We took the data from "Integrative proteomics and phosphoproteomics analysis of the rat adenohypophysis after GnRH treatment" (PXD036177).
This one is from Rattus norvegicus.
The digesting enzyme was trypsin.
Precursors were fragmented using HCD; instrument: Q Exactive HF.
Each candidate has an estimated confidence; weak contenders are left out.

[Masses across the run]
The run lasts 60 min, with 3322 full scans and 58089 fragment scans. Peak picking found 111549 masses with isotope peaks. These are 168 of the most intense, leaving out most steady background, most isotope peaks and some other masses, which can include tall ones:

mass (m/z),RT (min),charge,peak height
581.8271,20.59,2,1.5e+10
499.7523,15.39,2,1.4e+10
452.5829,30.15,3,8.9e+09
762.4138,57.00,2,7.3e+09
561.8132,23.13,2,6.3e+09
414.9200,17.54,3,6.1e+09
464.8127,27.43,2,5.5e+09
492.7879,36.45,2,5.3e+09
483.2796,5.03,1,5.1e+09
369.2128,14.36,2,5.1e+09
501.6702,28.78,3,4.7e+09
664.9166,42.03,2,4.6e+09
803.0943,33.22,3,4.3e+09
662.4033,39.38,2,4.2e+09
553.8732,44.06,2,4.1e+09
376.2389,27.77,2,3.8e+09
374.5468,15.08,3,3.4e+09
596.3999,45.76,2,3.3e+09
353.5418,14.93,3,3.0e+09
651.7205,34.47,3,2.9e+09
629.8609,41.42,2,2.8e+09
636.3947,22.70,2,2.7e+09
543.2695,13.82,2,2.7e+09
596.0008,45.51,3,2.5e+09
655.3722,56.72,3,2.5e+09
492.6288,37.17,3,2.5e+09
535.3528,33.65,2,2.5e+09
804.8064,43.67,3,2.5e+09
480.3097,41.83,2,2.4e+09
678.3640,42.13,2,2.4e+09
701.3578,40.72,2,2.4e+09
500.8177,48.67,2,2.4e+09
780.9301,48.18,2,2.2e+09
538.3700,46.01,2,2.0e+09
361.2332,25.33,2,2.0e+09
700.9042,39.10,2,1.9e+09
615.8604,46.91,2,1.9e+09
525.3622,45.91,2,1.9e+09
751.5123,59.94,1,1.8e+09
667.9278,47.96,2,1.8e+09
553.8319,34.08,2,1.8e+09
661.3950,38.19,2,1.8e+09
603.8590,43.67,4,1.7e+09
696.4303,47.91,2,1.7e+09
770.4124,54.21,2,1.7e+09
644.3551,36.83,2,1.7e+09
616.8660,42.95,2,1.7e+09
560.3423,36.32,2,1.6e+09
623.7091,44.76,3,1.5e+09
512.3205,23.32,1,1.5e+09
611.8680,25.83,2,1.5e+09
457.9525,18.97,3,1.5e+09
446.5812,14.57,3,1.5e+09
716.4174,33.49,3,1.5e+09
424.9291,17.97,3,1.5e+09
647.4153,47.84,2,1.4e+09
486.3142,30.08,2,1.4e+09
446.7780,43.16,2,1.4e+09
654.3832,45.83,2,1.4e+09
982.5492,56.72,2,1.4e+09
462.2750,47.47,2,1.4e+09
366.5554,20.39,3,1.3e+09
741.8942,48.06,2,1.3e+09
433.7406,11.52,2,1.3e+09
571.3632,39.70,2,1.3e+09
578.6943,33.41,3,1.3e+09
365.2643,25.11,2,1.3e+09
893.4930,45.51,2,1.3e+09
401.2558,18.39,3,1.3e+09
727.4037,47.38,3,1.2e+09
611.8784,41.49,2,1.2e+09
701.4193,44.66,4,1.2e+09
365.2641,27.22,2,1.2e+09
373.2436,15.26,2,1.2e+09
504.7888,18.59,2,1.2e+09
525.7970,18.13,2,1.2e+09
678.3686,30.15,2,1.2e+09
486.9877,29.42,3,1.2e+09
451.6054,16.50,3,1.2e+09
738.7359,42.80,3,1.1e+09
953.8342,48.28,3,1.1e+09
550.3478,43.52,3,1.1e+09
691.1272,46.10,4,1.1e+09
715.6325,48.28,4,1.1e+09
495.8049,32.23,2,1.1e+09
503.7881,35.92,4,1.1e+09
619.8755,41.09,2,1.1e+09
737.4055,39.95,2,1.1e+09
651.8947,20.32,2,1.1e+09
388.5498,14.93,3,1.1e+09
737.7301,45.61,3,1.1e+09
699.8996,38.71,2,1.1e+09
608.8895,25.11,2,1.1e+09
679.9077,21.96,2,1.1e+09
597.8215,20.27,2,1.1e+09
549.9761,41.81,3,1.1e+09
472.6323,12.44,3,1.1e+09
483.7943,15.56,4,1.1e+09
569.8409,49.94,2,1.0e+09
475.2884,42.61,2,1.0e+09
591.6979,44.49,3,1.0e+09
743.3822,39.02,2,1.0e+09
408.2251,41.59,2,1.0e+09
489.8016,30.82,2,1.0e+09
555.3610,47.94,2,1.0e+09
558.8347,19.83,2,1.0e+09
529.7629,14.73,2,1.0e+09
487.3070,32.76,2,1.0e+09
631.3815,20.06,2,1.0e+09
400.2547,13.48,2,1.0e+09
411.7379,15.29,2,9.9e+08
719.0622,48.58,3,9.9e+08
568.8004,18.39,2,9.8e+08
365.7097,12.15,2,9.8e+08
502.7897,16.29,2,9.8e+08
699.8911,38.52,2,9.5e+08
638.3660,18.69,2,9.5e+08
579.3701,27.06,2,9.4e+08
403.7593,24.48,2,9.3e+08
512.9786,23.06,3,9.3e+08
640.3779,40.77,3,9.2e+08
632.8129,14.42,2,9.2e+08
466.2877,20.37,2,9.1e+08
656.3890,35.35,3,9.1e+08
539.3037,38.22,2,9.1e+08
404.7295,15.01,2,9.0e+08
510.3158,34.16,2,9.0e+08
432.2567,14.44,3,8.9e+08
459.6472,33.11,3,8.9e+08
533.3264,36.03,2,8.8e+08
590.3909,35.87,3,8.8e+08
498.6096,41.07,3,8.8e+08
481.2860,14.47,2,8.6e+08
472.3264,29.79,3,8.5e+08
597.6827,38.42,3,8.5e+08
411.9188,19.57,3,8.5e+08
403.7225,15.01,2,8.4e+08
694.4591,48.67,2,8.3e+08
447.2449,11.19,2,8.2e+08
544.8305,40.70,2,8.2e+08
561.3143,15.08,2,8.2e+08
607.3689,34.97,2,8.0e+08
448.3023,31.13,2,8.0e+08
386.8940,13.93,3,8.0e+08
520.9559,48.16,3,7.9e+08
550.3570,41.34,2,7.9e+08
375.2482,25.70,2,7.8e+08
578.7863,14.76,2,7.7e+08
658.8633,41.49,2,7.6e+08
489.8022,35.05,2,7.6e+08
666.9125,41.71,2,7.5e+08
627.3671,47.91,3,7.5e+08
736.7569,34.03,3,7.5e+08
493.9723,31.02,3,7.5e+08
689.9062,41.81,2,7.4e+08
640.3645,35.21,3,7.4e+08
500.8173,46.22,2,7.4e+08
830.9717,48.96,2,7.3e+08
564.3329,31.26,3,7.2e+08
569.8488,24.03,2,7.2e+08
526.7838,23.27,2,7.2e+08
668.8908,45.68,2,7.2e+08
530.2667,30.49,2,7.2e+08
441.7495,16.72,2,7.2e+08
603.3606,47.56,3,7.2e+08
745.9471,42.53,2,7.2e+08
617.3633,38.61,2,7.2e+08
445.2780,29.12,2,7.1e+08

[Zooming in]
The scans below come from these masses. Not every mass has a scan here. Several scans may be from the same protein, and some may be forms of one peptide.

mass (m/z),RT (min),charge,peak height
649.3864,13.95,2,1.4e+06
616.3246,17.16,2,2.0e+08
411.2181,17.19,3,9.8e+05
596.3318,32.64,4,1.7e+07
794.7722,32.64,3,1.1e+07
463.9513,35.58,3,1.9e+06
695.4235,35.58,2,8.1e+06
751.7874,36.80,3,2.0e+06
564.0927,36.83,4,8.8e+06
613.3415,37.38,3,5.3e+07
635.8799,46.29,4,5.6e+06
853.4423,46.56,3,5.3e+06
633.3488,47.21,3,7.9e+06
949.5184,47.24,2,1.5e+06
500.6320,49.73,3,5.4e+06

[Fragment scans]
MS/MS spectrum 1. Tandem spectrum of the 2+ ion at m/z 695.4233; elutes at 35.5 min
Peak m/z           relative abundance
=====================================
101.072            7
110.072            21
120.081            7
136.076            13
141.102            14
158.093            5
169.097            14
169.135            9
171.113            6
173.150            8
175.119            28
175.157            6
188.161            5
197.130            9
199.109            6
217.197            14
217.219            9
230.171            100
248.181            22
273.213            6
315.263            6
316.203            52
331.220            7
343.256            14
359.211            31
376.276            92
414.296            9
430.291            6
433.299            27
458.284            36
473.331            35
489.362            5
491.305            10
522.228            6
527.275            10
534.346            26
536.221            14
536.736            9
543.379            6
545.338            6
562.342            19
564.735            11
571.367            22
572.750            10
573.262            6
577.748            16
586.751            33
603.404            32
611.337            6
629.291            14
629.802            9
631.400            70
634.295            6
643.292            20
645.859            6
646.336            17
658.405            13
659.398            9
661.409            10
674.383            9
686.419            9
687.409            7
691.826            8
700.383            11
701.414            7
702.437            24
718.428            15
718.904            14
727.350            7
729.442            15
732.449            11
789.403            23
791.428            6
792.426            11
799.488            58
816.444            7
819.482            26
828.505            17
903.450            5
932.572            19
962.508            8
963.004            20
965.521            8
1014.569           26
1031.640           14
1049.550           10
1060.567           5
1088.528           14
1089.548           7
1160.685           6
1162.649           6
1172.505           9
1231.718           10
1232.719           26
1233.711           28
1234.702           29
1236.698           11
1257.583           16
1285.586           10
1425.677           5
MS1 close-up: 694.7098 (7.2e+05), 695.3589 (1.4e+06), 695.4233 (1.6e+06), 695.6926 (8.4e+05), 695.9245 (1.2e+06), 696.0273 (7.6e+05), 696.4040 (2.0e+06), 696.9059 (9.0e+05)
Assigned peaks: 230.171 (whole tag) | 331.220 (a1) | 359.211 (b1) | 376.276 (y1) | 430.291 (a2) | 458.284 (b2) | 491.305 (y2) | 543.379 (a3) | 562.342 (y3) | 571.367 (b3) | 658.405 (b4) | 661.409 (y4) | 686.419 (precursor-H2O²⁺) | 729.442 (b5) | 732.449 (y5) | 819.482 (y6) | 828.505 (b6) | 932.572 (y7) | 1014.569 (b8) | 1031.640 (y8)
Suggested sequence: (+229.16)-EVISAVADK(+229.16) (very high)
Source protein: Rap guanine nucleotide exchange factor 4 (Rapgef4, D3KR63)

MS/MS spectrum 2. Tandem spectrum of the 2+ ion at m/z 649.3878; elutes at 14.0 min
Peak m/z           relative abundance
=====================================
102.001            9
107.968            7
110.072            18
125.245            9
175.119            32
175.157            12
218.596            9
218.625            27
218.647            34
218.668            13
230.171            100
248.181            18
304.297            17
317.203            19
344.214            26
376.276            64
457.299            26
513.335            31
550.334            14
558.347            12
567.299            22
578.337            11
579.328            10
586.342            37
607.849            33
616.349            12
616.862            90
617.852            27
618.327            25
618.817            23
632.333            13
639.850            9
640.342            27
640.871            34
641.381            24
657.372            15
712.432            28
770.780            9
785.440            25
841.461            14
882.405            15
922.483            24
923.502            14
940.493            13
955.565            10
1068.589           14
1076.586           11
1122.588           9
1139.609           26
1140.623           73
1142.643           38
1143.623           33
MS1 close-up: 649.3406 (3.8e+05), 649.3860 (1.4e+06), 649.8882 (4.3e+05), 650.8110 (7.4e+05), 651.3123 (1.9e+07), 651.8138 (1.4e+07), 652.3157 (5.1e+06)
Assigned peaks: 110.072 (Imm-H) | 230.171 (whole tag) | 344.214 (b1) | 376.276 (y1) | 457.299 (b2) | 513.335 (y2) | 558.347 (a3) | 586.342 (b3) | 640.342 (b4-NH3) | 640.871 (precursor-NH3²⁺) | 657.372 (b4) | 712.432 (y4) | 785.440 (b5) | 841.461 (y5) | 922.483 (b6)
Suggested sequence: (+229.16)-NLEAQHK(+229.16) (very high)
Source protein: Septin-7 (Septin7, Q9WVC0)

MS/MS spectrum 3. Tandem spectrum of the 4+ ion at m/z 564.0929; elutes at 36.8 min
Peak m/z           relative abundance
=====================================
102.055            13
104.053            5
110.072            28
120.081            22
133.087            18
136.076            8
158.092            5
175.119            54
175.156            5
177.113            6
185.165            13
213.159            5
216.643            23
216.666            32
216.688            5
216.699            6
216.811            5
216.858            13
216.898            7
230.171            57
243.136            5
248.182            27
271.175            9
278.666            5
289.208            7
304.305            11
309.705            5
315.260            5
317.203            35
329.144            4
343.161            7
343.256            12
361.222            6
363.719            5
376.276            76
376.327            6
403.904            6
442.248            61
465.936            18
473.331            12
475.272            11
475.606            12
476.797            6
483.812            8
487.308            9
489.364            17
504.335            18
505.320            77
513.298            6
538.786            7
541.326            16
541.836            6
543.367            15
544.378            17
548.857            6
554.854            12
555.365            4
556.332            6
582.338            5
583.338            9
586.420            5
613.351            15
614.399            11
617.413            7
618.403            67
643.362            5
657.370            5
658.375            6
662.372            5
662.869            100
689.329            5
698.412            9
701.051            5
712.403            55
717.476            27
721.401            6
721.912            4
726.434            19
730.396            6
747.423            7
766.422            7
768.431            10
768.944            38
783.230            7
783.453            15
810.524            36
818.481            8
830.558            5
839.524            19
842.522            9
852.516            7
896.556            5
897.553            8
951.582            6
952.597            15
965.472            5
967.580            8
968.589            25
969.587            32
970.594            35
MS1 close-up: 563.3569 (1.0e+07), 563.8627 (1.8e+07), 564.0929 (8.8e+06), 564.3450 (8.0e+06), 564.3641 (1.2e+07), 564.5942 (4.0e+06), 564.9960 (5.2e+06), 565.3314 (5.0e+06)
Assigned peaks: 102.055 (Imm-E) | 110.072 (Imm-H) | 185.165 (int(VL-CO)) | 213.159 (int(VL)) | 230.171 (whole tag) | 243.136 (int(LE)) | 309.705 (y3²⁺) | 315.260 (a1) | 343.161 (int(QDV)) | 343.256 (b1) | 361.222 (b5³⁺) | 376.276 (y1) | 403.904 (b6³⁺) | 442.248 (b7³⁺) | 475.272 (b8³⁺) | 475.606 (y10³⁺) | 483.812 (b4²⁺) | 487.308 (y2-H2O) | 505.320 (y2) | 541.326 (b5²⁺) | 618.403 (y3) | 662.869 (b7²⁺) | 712.403 (b8²⁺) | 717.476 (y4) | 768.944 (b9²⁺) | 818.481 (b10²⁺) | 830.558 (y5)
Suggested sequence: (+229.16)-LK(+229.16)EHDQDVLVLEK(+229.16) (very high)
Source protein: Rap guanine nucleotide exchange factor 4 (Rapgef4, D3KR63)

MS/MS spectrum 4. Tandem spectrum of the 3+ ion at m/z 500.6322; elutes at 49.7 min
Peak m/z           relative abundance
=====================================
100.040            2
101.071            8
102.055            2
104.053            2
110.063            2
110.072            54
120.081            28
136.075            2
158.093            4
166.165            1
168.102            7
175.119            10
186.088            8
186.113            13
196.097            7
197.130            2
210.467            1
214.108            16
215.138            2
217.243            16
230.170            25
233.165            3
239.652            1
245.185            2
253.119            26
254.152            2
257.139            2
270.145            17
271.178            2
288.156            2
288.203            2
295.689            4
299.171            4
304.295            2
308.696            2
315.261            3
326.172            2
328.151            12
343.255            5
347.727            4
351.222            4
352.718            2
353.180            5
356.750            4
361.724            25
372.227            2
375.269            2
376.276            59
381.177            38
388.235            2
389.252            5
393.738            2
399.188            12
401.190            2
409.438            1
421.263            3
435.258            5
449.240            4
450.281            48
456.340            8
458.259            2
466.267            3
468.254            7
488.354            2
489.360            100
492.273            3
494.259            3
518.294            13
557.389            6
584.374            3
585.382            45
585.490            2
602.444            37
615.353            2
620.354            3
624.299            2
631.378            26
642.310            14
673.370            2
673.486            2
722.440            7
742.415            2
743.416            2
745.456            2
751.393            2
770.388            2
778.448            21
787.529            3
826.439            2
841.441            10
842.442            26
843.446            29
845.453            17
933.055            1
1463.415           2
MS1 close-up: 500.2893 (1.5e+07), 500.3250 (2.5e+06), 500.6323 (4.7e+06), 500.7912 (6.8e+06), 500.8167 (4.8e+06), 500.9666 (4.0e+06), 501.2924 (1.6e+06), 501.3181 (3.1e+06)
Assigned peaks: 102.055 (Imm-E) | 110.072 (Imm-H) | 120.081 (Imm-F) | 158.093 (y1-NH3) | 175.119 (y1) | 230.170 (whole tag) | 271.178 (y2-NH3) | 288.203 (y2) | 315.261 (a1) | 343.255 (b1) | 352.718 (b4-H2O²⁺) | 361.724 (b4²⁺) | 372.227 (y3-NH3) | 389.252 (y3) | 435.258 (b5²⁺) | 456.340 (b2) | 458.259 (y7²⁺) | 518.294 (y4) | 557.389 (a3) | 585.382 (b3) | 631.378 (y5) | 722.440 (b4) | 778.448 (y6)
Suggested sequence: (+229.16)-ILEHFLETIR (very high)
Source protein: Rap guanine nucleotide exchange factor 4 (Rapgef4, D3KR63)

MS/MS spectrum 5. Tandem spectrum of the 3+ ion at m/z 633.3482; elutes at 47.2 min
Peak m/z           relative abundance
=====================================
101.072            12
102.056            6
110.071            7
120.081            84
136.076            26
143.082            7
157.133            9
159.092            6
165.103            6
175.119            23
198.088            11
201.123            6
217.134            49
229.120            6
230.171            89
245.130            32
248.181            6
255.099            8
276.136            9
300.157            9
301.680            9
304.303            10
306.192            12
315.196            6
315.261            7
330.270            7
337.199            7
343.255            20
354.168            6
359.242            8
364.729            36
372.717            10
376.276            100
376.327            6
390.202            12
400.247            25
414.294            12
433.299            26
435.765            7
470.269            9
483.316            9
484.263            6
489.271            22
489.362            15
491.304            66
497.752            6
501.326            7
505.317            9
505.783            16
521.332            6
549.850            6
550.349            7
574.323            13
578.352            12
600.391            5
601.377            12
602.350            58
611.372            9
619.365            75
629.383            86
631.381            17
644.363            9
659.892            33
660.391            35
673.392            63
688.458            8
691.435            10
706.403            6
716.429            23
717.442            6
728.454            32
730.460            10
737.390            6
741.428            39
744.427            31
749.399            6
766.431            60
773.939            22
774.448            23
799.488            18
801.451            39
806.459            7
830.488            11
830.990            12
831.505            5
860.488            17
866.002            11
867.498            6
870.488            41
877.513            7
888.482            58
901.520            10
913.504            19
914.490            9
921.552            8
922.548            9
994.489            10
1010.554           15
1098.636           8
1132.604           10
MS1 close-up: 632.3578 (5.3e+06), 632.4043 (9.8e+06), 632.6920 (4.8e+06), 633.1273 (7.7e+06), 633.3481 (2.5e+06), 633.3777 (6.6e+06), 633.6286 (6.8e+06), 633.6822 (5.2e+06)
Assigned peaks: 101.072 (Imm-Q) | 120.081 (Imm-F) | 230.171 (whole tag) | 376.276 (y1) | 390.202 (b1) | 489.271 (b2) | 491.304 (y2) | 505.783 (y6²⁺) | 602.350 (b3) | 619.365 (y3) | 673.392 (b4) | 716.429 (a5) | 744.427 (b5) | 749.399 (y4-NH3) | 766.431 (y4) | 801.451 (b6) | 860.488 (a7) | 888.482 (b7) | 913.504 (y5) | 1010.554 (y6) | 1132.604 (b9)
Suggested sequence: (+229.16)-C(+57.02)VLAAGSPFFQDK(+229.16) (very high)
Source protein: Zinc finger and BTB domain containing 20 (Zbtb20, D4A1U1)
Looks chimeric with: (+229.16)-IASQVAALDLGYK(+229.16)PGVEAIR, charge 4, m/z 633.13; its peaks: 175.119 (y1) | 359.242 (y3) | 414.294 (b2) | 501.326 (b3) | 629.383 (b4) | 728.454 (b5) | 741.428 (y7) | 799.488 (b6) | 1098.636 (b9)

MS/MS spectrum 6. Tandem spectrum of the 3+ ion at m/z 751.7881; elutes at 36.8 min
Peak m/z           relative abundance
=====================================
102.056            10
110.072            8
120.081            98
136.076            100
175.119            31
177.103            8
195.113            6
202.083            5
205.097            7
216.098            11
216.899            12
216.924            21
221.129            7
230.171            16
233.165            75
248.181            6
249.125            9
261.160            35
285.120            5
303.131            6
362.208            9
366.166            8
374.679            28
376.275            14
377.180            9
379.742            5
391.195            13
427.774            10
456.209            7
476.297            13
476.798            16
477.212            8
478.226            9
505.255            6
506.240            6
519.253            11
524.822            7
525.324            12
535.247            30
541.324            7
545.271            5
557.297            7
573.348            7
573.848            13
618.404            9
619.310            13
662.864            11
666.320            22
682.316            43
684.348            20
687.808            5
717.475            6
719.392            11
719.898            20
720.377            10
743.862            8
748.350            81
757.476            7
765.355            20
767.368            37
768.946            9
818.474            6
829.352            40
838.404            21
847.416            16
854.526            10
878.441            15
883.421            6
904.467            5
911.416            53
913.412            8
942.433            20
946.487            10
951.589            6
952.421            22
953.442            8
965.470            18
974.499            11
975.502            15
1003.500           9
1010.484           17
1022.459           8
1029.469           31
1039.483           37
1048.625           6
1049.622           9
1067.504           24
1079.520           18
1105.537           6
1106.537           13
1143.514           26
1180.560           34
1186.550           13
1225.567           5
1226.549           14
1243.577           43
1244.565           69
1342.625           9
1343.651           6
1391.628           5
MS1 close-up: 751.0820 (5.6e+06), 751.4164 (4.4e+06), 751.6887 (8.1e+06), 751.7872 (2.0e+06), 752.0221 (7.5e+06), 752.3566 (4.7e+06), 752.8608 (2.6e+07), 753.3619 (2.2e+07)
The same neutral mass as scan 3, at another charge and at about the same time. The peaks in common include that scan's b5²⁺, b7²⁺, b9²⁺, b10²⁺, y1, y3 and y4.
Assigned peaks: 102.056 (Imm-E) | 110.072 (Imm-H) | 230.171 (whole tag) | 376.275 (y1) | 541.324 (b5²⁺) | 618.404 (y3) | 662.864 (b7²⁺) | 717.475 (y4) | 768.946 (b9²⁺) | 818.474 (b10²⁺)
Suggested sequence: (+229.16)-LK(+229.16)EHDQDVLVLEK(+229.16) (high)
Source protein: Rap guanine nucleotide exchange factor 4 (Rapgef4, D3KR63)
Looks chimeric with: (+229.16)-M(+15.99)AGNEYVGFSNATFQSER, charge 3, m/z 751.69; its peaks: 175.119 (y1) | 391.195 (y3) | 519.253 (y4) | 619.310 (b4) | 666.320 (y5) | 748.350 (b5) | 767.368 (y6) | 838.404 (y7) | 911.416 (b6) | 1010.484 (b7) | 1039.483 (y9) | 1067.504 (b8) | 1186.550 (y10) | 1243.577 (y11)

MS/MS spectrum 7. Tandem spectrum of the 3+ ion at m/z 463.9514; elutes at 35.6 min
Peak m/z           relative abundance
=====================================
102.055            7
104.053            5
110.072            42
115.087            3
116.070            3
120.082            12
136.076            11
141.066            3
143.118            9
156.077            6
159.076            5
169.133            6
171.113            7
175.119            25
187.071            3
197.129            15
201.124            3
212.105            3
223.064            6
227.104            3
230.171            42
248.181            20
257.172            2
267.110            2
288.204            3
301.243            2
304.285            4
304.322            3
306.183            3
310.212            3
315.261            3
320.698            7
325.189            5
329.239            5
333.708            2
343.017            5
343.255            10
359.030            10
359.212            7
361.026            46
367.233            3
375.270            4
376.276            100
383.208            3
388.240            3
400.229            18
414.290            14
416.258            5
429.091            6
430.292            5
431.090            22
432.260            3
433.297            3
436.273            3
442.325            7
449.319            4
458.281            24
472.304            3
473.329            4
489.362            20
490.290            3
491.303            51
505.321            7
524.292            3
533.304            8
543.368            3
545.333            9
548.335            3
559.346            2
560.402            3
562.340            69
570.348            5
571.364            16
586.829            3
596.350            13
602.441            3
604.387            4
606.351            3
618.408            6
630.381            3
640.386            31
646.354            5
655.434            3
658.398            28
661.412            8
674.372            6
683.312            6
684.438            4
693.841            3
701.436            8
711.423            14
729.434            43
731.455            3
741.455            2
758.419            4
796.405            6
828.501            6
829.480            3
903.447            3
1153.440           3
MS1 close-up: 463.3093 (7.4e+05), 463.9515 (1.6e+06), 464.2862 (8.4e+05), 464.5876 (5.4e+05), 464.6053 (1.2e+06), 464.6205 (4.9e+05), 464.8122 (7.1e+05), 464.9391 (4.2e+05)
Same neutral mass as scan 1, at another charge and at about the same time. The peaks in common include that scan's b3, b4, b5, b6, y1, y2, y3 and y4.
Assigned peaks: 102.055 (Imm-E) | 230.171 (whole tag) | 359.212 (b1) | 376.276 (y1) | 458.281 (b2) | 491.303 (y2) | 543.368 (a3) | 562.340 (y3) | 571.364 (b3) | 640.386 (b4-H2O) | 658.398 (b4) | 661.412 (y4) | 701.436 (a5) | 711.423 (b5-H2O) | 729.434 (b5) | 828.501 (b6)
Suggested sequence: (+229.16)-EVISAVADK(+229.16) (very high)
Source protein: Rap guanine nucleotide exchange factor 4 (Rapgef4, D3KR63)

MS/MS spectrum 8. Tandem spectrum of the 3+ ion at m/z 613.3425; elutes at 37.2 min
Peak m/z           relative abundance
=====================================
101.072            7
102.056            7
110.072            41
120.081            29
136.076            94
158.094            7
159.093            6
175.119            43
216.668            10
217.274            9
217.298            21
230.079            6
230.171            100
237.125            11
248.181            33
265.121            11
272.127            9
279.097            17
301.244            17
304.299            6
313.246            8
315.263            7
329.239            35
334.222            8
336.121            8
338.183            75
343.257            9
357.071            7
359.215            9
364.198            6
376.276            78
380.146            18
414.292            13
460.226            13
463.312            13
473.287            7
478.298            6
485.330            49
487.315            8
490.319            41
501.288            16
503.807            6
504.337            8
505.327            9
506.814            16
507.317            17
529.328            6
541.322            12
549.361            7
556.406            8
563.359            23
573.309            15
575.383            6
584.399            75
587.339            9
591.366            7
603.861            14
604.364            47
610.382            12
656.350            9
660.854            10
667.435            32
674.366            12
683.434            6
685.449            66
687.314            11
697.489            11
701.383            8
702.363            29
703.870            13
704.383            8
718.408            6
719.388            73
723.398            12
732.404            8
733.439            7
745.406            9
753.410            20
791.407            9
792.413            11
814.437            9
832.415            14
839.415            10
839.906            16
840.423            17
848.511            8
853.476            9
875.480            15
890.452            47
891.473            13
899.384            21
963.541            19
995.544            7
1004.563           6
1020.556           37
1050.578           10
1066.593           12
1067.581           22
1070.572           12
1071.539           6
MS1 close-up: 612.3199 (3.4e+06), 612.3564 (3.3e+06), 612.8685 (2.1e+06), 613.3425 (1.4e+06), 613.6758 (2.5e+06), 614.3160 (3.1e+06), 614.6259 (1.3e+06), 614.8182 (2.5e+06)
Assigned peaks: 136.076 (Imm-Y) | 230.171 (whole tag) | 272.127 (int(N(+0.98)GV)) | 315.263 (a1) | 336.121 (int(YN(+0.98)G)) | 343.257 (b1) | 376.276 (y1) | 380.146 (int(TYN(+0.98))) | 414.292 (b2) | 473.287 (y2-NH3) | 485.330 (b3) | 490.319 (y2) | 556.406 (a4) | 584.399 (b4) | 587.339 (y3-NH3) | 604.364 (y3) | 667.435 (b5-H2O) | 685.449 (b5) | 701.383 (y4-H2O) | 702.363 (y4-NH3) | 703.870 (y11-H2O²⁺) | 719.388 (y4) | 848.511 (b6) | 875.480 (y6) | 963.541 (b7) | 1020.556 (b8)
Suggested sequence: (+229.16)-LAAVTYN(+0.98)GVDNNK(+229.16) (very high)
Source protein: Septin-7 (Septin7, Q9WVC0)

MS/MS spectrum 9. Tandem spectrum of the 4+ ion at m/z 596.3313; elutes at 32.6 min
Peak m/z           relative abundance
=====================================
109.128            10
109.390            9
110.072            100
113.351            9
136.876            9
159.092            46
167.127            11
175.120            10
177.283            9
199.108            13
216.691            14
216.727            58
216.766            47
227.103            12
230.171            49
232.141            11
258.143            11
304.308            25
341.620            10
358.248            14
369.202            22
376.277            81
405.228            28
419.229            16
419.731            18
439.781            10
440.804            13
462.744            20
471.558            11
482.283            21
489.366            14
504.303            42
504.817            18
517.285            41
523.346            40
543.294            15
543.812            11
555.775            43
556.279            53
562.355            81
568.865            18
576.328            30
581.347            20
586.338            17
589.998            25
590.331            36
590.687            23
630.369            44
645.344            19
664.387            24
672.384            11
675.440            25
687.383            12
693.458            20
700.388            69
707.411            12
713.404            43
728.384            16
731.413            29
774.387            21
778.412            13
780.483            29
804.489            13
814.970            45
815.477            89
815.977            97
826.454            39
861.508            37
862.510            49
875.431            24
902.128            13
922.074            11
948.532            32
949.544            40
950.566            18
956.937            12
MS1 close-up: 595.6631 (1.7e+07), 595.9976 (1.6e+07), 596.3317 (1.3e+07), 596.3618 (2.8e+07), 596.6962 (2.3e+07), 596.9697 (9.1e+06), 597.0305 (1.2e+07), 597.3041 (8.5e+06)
Assigned peaks: 230.171 (whole tag) | 376.277 (y1) | 440.804 (y3²⁺) | 517.285 (b3) | 568.865 (y5²⁺) | 630.369 (b4) | 713.404 (y7²⁺) | 731.413 (b5) | 826.454 (y9²⁺)
Suggested sequence: (+229.16)-ADTLTPEEC(+57.02)QQFK(+229.16)K(+229.16) (high)
Source protein: Septin-7 (Septin7, Q9WVC0)
Looks chimeric with: (+229.16)-LNENHSGELWK(+229.16), charge 3, m/z 595.66; its peaks: 562.355 (y2) | 586.338 (b3) | 675.440 (y3) | 700.388 (b4) | 804.489 (y4) | 861.508 (y5)

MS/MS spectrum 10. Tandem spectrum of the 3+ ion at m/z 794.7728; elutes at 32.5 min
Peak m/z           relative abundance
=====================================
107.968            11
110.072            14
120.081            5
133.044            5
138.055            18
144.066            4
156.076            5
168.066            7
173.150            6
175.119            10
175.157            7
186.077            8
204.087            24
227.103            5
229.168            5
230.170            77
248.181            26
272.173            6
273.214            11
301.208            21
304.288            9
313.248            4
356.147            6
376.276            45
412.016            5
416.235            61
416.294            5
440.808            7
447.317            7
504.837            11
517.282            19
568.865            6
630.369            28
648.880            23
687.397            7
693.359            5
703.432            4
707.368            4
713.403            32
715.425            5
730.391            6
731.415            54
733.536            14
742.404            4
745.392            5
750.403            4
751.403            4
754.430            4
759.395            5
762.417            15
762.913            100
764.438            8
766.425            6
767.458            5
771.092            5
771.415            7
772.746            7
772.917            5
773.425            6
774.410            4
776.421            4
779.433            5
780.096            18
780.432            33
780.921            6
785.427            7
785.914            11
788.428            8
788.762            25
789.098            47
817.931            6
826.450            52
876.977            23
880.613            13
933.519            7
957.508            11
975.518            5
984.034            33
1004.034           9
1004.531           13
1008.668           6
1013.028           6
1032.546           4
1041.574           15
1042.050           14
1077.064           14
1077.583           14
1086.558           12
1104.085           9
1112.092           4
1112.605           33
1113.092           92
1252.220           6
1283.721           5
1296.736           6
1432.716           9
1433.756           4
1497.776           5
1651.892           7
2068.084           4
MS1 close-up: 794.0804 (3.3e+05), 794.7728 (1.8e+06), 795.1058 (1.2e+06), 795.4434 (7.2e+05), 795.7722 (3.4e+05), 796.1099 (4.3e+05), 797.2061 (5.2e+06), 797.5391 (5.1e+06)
Same neutral mass as scan 9, at another charge and at about the same time. Shared peaks include scan 9's b3, b4, b5, y1, y3²⁺, y5²⁺, y7²⁺ and y9²⁺.
Assigned peaks: 120.081 (Imm-F) | 133.044 (Imm-C(cam)) | 227.103 (int(PE)) | 230.170 (whole tag) | 273.214 (a1) | 301.208 (b1) | 356.147 (int(PEE)) | 376.276 (y1) | 416.235 (b2) | 440.808 (y3²⁺) | 504.837 (y4²⁺) | 517.282 (b3) | 568.865 (y5²⁺) | 630.369 (b4) | 648.880 (y6²⁺) | 713.403 (y7²⁺) | 731.415 (b5) | 733.536 (y2) | 788.762 (precursor-H2O³⁺) | 789.098 (precursor-NH3³⁺) | 817.931 (y9-NH3²⁺) | 826.450 (y9²⁺) | 876.977 (y10²⁺) | 880.613 (y3) | 933.519 (y11²⁺) | 957.508 (b7) | 975.518 (y12-NH3²⁺) | 984.034 (y12²⁺) | 1004.034 (b13²⁺) | 1004.531 (b13²⁺ 13C) | 1008.668 (y4) | 1032.546 (y13-H2O²⁺) | 1086.558 (b8) | 1296.736 (y6) | 1651.892 (y9)
Suggested sequence: (+229.16)-ADTLTPEEC(+57.02)QQFK(+229.16)K(+229.16) (very high)
Source protein: Septin-7 (Septin7, Q9WVC0)

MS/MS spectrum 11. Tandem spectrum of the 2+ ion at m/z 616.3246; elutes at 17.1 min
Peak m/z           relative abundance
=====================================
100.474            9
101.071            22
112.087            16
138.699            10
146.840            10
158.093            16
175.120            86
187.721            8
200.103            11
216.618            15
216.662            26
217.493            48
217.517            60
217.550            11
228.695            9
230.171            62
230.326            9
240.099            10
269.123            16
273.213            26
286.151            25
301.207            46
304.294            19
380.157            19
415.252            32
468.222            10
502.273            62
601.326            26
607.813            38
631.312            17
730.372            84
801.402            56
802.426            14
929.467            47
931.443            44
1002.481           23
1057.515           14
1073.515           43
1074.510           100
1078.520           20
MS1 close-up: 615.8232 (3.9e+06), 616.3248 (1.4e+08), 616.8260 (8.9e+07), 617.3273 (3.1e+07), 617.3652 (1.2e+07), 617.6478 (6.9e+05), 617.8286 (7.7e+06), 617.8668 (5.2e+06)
Assigned peaks: 101.071 (Imm-Q) | 112.087 (Imm-R-NH3) | 158.093 (y1-NH3) | 175.120 (y1) | 200.103 (int(AQ)) | 230.171 (whole tag) | 273.213 (a1) | 286.151 (y2-NH3) | 301.207 (b1) | 415.252 (b2) | 502.273 (y4) | 601.326 (b3) | 607.813 (precursor-NH3²⁺) | 631.312 (y5) | 730.372 (b4) | 801.402 (b5) | 929.467 (b6) | 931.443 (y7) | 1057.515 (b7)
Suggested sequence: (+229.16)-ANWEAQQR (very high)
Source protein: Septin-7 (Septin7, Q9WVC0)

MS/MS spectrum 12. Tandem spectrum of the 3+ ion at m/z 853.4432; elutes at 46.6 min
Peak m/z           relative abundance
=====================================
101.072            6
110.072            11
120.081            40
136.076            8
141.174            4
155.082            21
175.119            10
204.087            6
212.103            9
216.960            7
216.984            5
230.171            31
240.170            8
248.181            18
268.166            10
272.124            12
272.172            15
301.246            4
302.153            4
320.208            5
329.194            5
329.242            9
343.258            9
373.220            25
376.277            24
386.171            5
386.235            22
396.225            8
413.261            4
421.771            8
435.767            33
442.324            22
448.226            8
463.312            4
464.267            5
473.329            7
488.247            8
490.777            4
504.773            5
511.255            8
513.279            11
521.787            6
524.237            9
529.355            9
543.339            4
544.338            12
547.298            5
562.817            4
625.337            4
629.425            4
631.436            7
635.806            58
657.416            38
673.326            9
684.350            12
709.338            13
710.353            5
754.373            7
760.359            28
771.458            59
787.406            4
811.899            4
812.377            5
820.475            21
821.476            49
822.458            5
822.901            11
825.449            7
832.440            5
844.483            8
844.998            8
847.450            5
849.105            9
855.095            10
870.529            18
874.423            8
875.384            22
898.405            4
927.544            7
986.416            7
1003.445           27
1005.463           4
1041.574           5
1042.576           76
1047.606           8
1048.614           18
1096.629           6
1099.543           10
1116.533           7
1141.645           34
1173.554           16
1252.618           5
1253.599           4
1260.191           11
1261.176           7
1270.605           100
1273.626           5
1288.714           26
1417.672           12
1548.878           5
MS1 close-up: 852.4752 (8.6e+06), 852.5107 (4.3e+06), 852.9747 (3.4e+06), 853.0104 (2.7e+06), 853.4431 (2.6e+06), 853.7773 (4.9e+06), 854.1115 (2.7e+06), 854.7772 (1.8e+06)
Assigned peaks: 101.072 (Imm-Q) | 120.081 (Imm-F) | 155.082 (int(PG)) | 175.119 (y1) | 230.171 (whole tag) | 268.166 (int(PGI)) | 272.124 (int(VGD)) | 272.172 (y2) | 302.153 (int(FPG)) | 343.258 (b1) | 373.220 (y3) | 386.171 (int(NVGD)) | 396.225 (int(PGIQ)) | 442.324 (b2) | 488.247 (y4) | 511.255 (int(PGIQD)) | 529.355 (b3) | 635.806 (y12²⁺) | 657.416 (b4) | 673.326 (y6) | 709.338 (y13²⁺) | 760.359 (y7) | 771.458 (b5) | 870.529 (b6) | 875.384 (y8) | 927.544 (b7) | 986.416 (y9-NH3) | 1003.445 (y9) | 1042.576 (b8) | 1116.533 (y10) | 1141.645 (b9) | 1173.554 (y11) | 1270.605 (y12) | 1288.714 (b10) | 1417.672 (y13)
Suggested sequence: (+229.16)-IVSQNVGDVFPGIQDSGQDTPR (very high)
Source protein: Zinc finger and BTB domain containing 20 (Zbtb20, D4A1U1)

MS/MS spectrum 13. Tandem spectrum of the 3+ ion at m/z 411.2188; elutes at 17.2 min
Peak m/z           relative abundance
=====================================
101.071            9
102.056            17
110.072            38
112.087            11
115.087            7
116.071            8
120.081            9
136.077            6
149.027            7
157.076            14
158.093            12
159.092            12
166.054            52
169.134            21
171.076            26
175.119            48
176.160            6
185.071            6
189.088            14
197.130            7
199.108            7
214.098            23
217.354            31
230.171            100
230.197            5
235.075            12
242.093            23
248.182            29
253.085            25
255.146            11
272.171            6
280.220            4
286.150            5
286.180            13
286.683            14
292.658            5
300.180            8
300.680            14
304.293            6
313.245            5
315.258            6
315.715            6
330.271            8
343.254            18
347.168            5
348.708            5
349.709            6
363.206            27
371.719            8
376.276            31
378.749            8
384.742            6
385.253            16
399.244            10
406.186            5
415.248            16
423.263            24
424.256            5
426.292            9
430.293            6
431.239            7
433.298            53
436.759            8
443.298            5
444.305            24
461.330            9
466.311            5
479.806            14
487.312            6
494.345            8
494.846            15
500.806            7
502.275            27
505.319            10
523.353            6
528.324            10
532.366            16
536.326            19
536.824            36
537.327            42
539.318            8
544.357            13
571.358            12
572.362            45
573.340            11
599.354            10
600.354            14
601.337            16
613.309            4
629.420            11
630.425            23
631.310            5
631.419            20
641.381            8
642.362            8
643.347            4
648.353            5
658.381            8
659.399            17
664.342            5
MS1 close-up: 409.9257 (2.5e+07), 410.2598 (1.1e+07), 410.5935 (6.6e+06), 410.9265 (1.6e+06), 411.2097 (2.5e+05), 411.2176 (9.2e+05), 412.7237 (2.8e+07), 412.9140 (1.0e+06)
Same neutral mass as scan 11, at another charge and at about the same time. The peaks in common include scan 11's b2, b3, y1, y4 and y5.
Assigned peaks: 101.071 (Imm-Q) | 102.056 (Imm-E) | 112.087 (Imm-R-NH3) | 158.093 (y1-NH3) | 159.092 (Imm-W) | 175.119 (y1) | 230.171 (whole tag) | 286.150 (y2-NH3) | 415.248 (b2) | 431.239 (y3) | 502.275 (y4) | 573.340 (a3) | 601.337 (b3) | 613.309 (y5-H2O) | 631.310 (y5)
Suggested sequence: (+229.16)-ANWEAQQR (high)
Source protein: Septin-7 (Septin7, Q9WVC0)

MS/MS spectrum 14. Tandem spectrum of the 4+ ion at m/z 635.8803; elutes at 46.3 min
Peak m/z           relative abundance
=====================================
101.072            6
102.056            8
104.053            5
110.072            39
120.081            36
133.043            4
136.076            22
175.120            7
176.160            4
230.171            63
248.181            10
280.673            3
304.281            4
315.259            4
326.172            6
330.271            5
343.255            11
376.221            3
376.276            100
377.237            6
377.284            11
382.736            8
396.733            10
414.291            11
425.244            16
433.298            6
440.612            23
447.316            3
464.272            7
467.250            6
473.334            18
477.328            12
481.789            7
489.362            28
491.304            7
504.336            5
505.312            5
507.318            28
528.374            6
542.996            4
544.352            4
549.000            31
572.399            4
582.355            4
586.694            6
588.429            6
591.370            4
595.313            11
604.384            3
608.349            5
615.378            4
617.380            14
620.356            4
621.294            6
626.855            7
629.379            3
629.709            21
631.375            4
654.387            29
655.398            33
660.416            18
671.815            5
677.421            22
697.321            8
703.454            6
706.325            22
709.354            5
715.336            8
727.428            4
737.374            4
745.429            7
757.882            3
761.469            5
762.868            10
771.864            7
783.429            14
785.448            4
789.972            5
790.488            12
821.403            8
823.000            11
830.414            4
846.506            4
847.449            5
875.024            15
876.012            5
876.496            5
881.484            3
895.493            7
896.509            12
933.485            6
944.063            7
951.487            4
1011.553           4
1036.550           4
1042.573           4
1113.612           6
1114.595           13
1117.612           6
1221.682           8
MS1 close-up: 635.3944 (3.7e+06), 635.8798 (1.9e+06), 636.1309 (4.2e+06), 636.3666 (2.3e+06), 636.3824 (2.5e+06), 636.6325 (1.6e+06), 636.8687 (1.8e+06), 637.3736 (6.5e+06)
Assigned peaks: 102.056 (Imm-E) | 104.053 (Imm-M) | 110.072 (Imm-H) | 120.081 (Imm-F) | 230.171 (whole tag) | 315.259 (a1) | 326.172 (int(PLD)) | 343.255 (b1) | 376.276 (y1) | 396.733 (b6²⁺) | 414.291 (b2) | 425.244 (b7²⁺) | 440.612 (b9³⁺) | 481.789 (b8²⁺) | 507.318 (y2) | 528.374 (int(GLK(+229.16))) | 549.000 (b12³⁺) | 586.694 (b13³⁺) | 629.379 (y12³⁺) | 629.709 (b14³⁺) | 631.375 (precursor-H2O⁴⁺) | 654.387 (y3) | 655.398 (b5) | 660.416 (b9²⁺) | 783.429 (y4) | 789.972 (y9²⁺) | 823.000 (b12²⁺) | 846.506 (y10²⁺) | 875.024 (y11²⁺) | 896.509 (y5) | 944.063 (b14²⁺) | 1221.682 (y8)
Suggested sequence: (+229.16)-IAPSGHGLK(+229.16)PLDIEFMK(+229.16) (very high)
Source protein: Septin-7 (Septin7, Q9WVC0)

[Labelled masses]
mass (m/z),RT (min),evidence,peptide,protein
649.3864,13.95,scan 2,(+229.16)-NLEAQHK(+229.16),Septin7
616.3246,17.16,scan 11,(+229.16)-ANWEAQQR,Septin7
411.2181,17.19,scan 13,(+229.16)-ANWEAQQR,Septin7
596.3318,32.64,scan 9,(+229.16)-ADTLTPEEC(+57.02)QQFK(+229.16)K(+229.16),Septin7
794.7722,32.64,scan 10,(+229.16)-ADTLTPEEC(+57.02)QQFK(+229.16)K(+229.16),Septin7
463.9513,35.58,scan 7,(+229.16)-EVISAVADK(+229.16),Rapgef4
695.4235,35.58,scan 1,(+229.16)-EVISAVADK(+229.16),Rapgef4
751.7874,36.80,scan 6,(+229.16)-LK(+229.16)EHDQDVLVLEK(+229.16),Rapgef4
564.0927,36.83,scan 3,(+229.16)-LK(+229.16)EHDQDVLVLEK(+229.16),Rapgef4
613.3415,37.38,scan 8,(+229.16)-LAAVTYN(+0.98)GVDNNK(+229.16),Septin7
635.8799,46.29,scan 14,(+229.16)-IAPSGHGLK(+229.16)PLDIEFMK(+229.16),Septin7
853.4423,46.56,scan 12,(+229.16)-IVSQNVGDVFPGIQDSGQDTPR,Zbtb20
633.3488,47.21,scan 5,(+229.16)-C(+57.02)VLAAGSPFFQDK(+229.16),Zbtb20
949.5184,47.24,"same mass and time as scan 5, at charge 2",(+229.16)-C(+57.02)VLAAGSPFFQDK(+229.16),Zbtb20
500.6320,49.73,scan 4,(+229.16)-ILEHFLETIR,Rapgef4

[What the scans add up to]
- Scans 1, 3, 4, 6 and 7: 3 peptides of Rap guanine nucleotide exchange factor 4 (Rapgef4, D3KR63). These scans cover residues 467-479, 508-517 and 694-702 of its 1011 residues.
- Scans 2, 8, 9, 10, 11, 13 and 14: 5 peptides of Septin-7 (Septin7, Q9WVC0). These scans cover residues 164-180, 195-208, 313-325, 388-394 and 408-415 of its 436 residues.
- Scans 5 and 12: 2 peptides of Zinc finger and BTB domain containing 20 (Zbtb20, D4A1U1). These scans cover residues 139-151 and 211-232 of its 760 residues.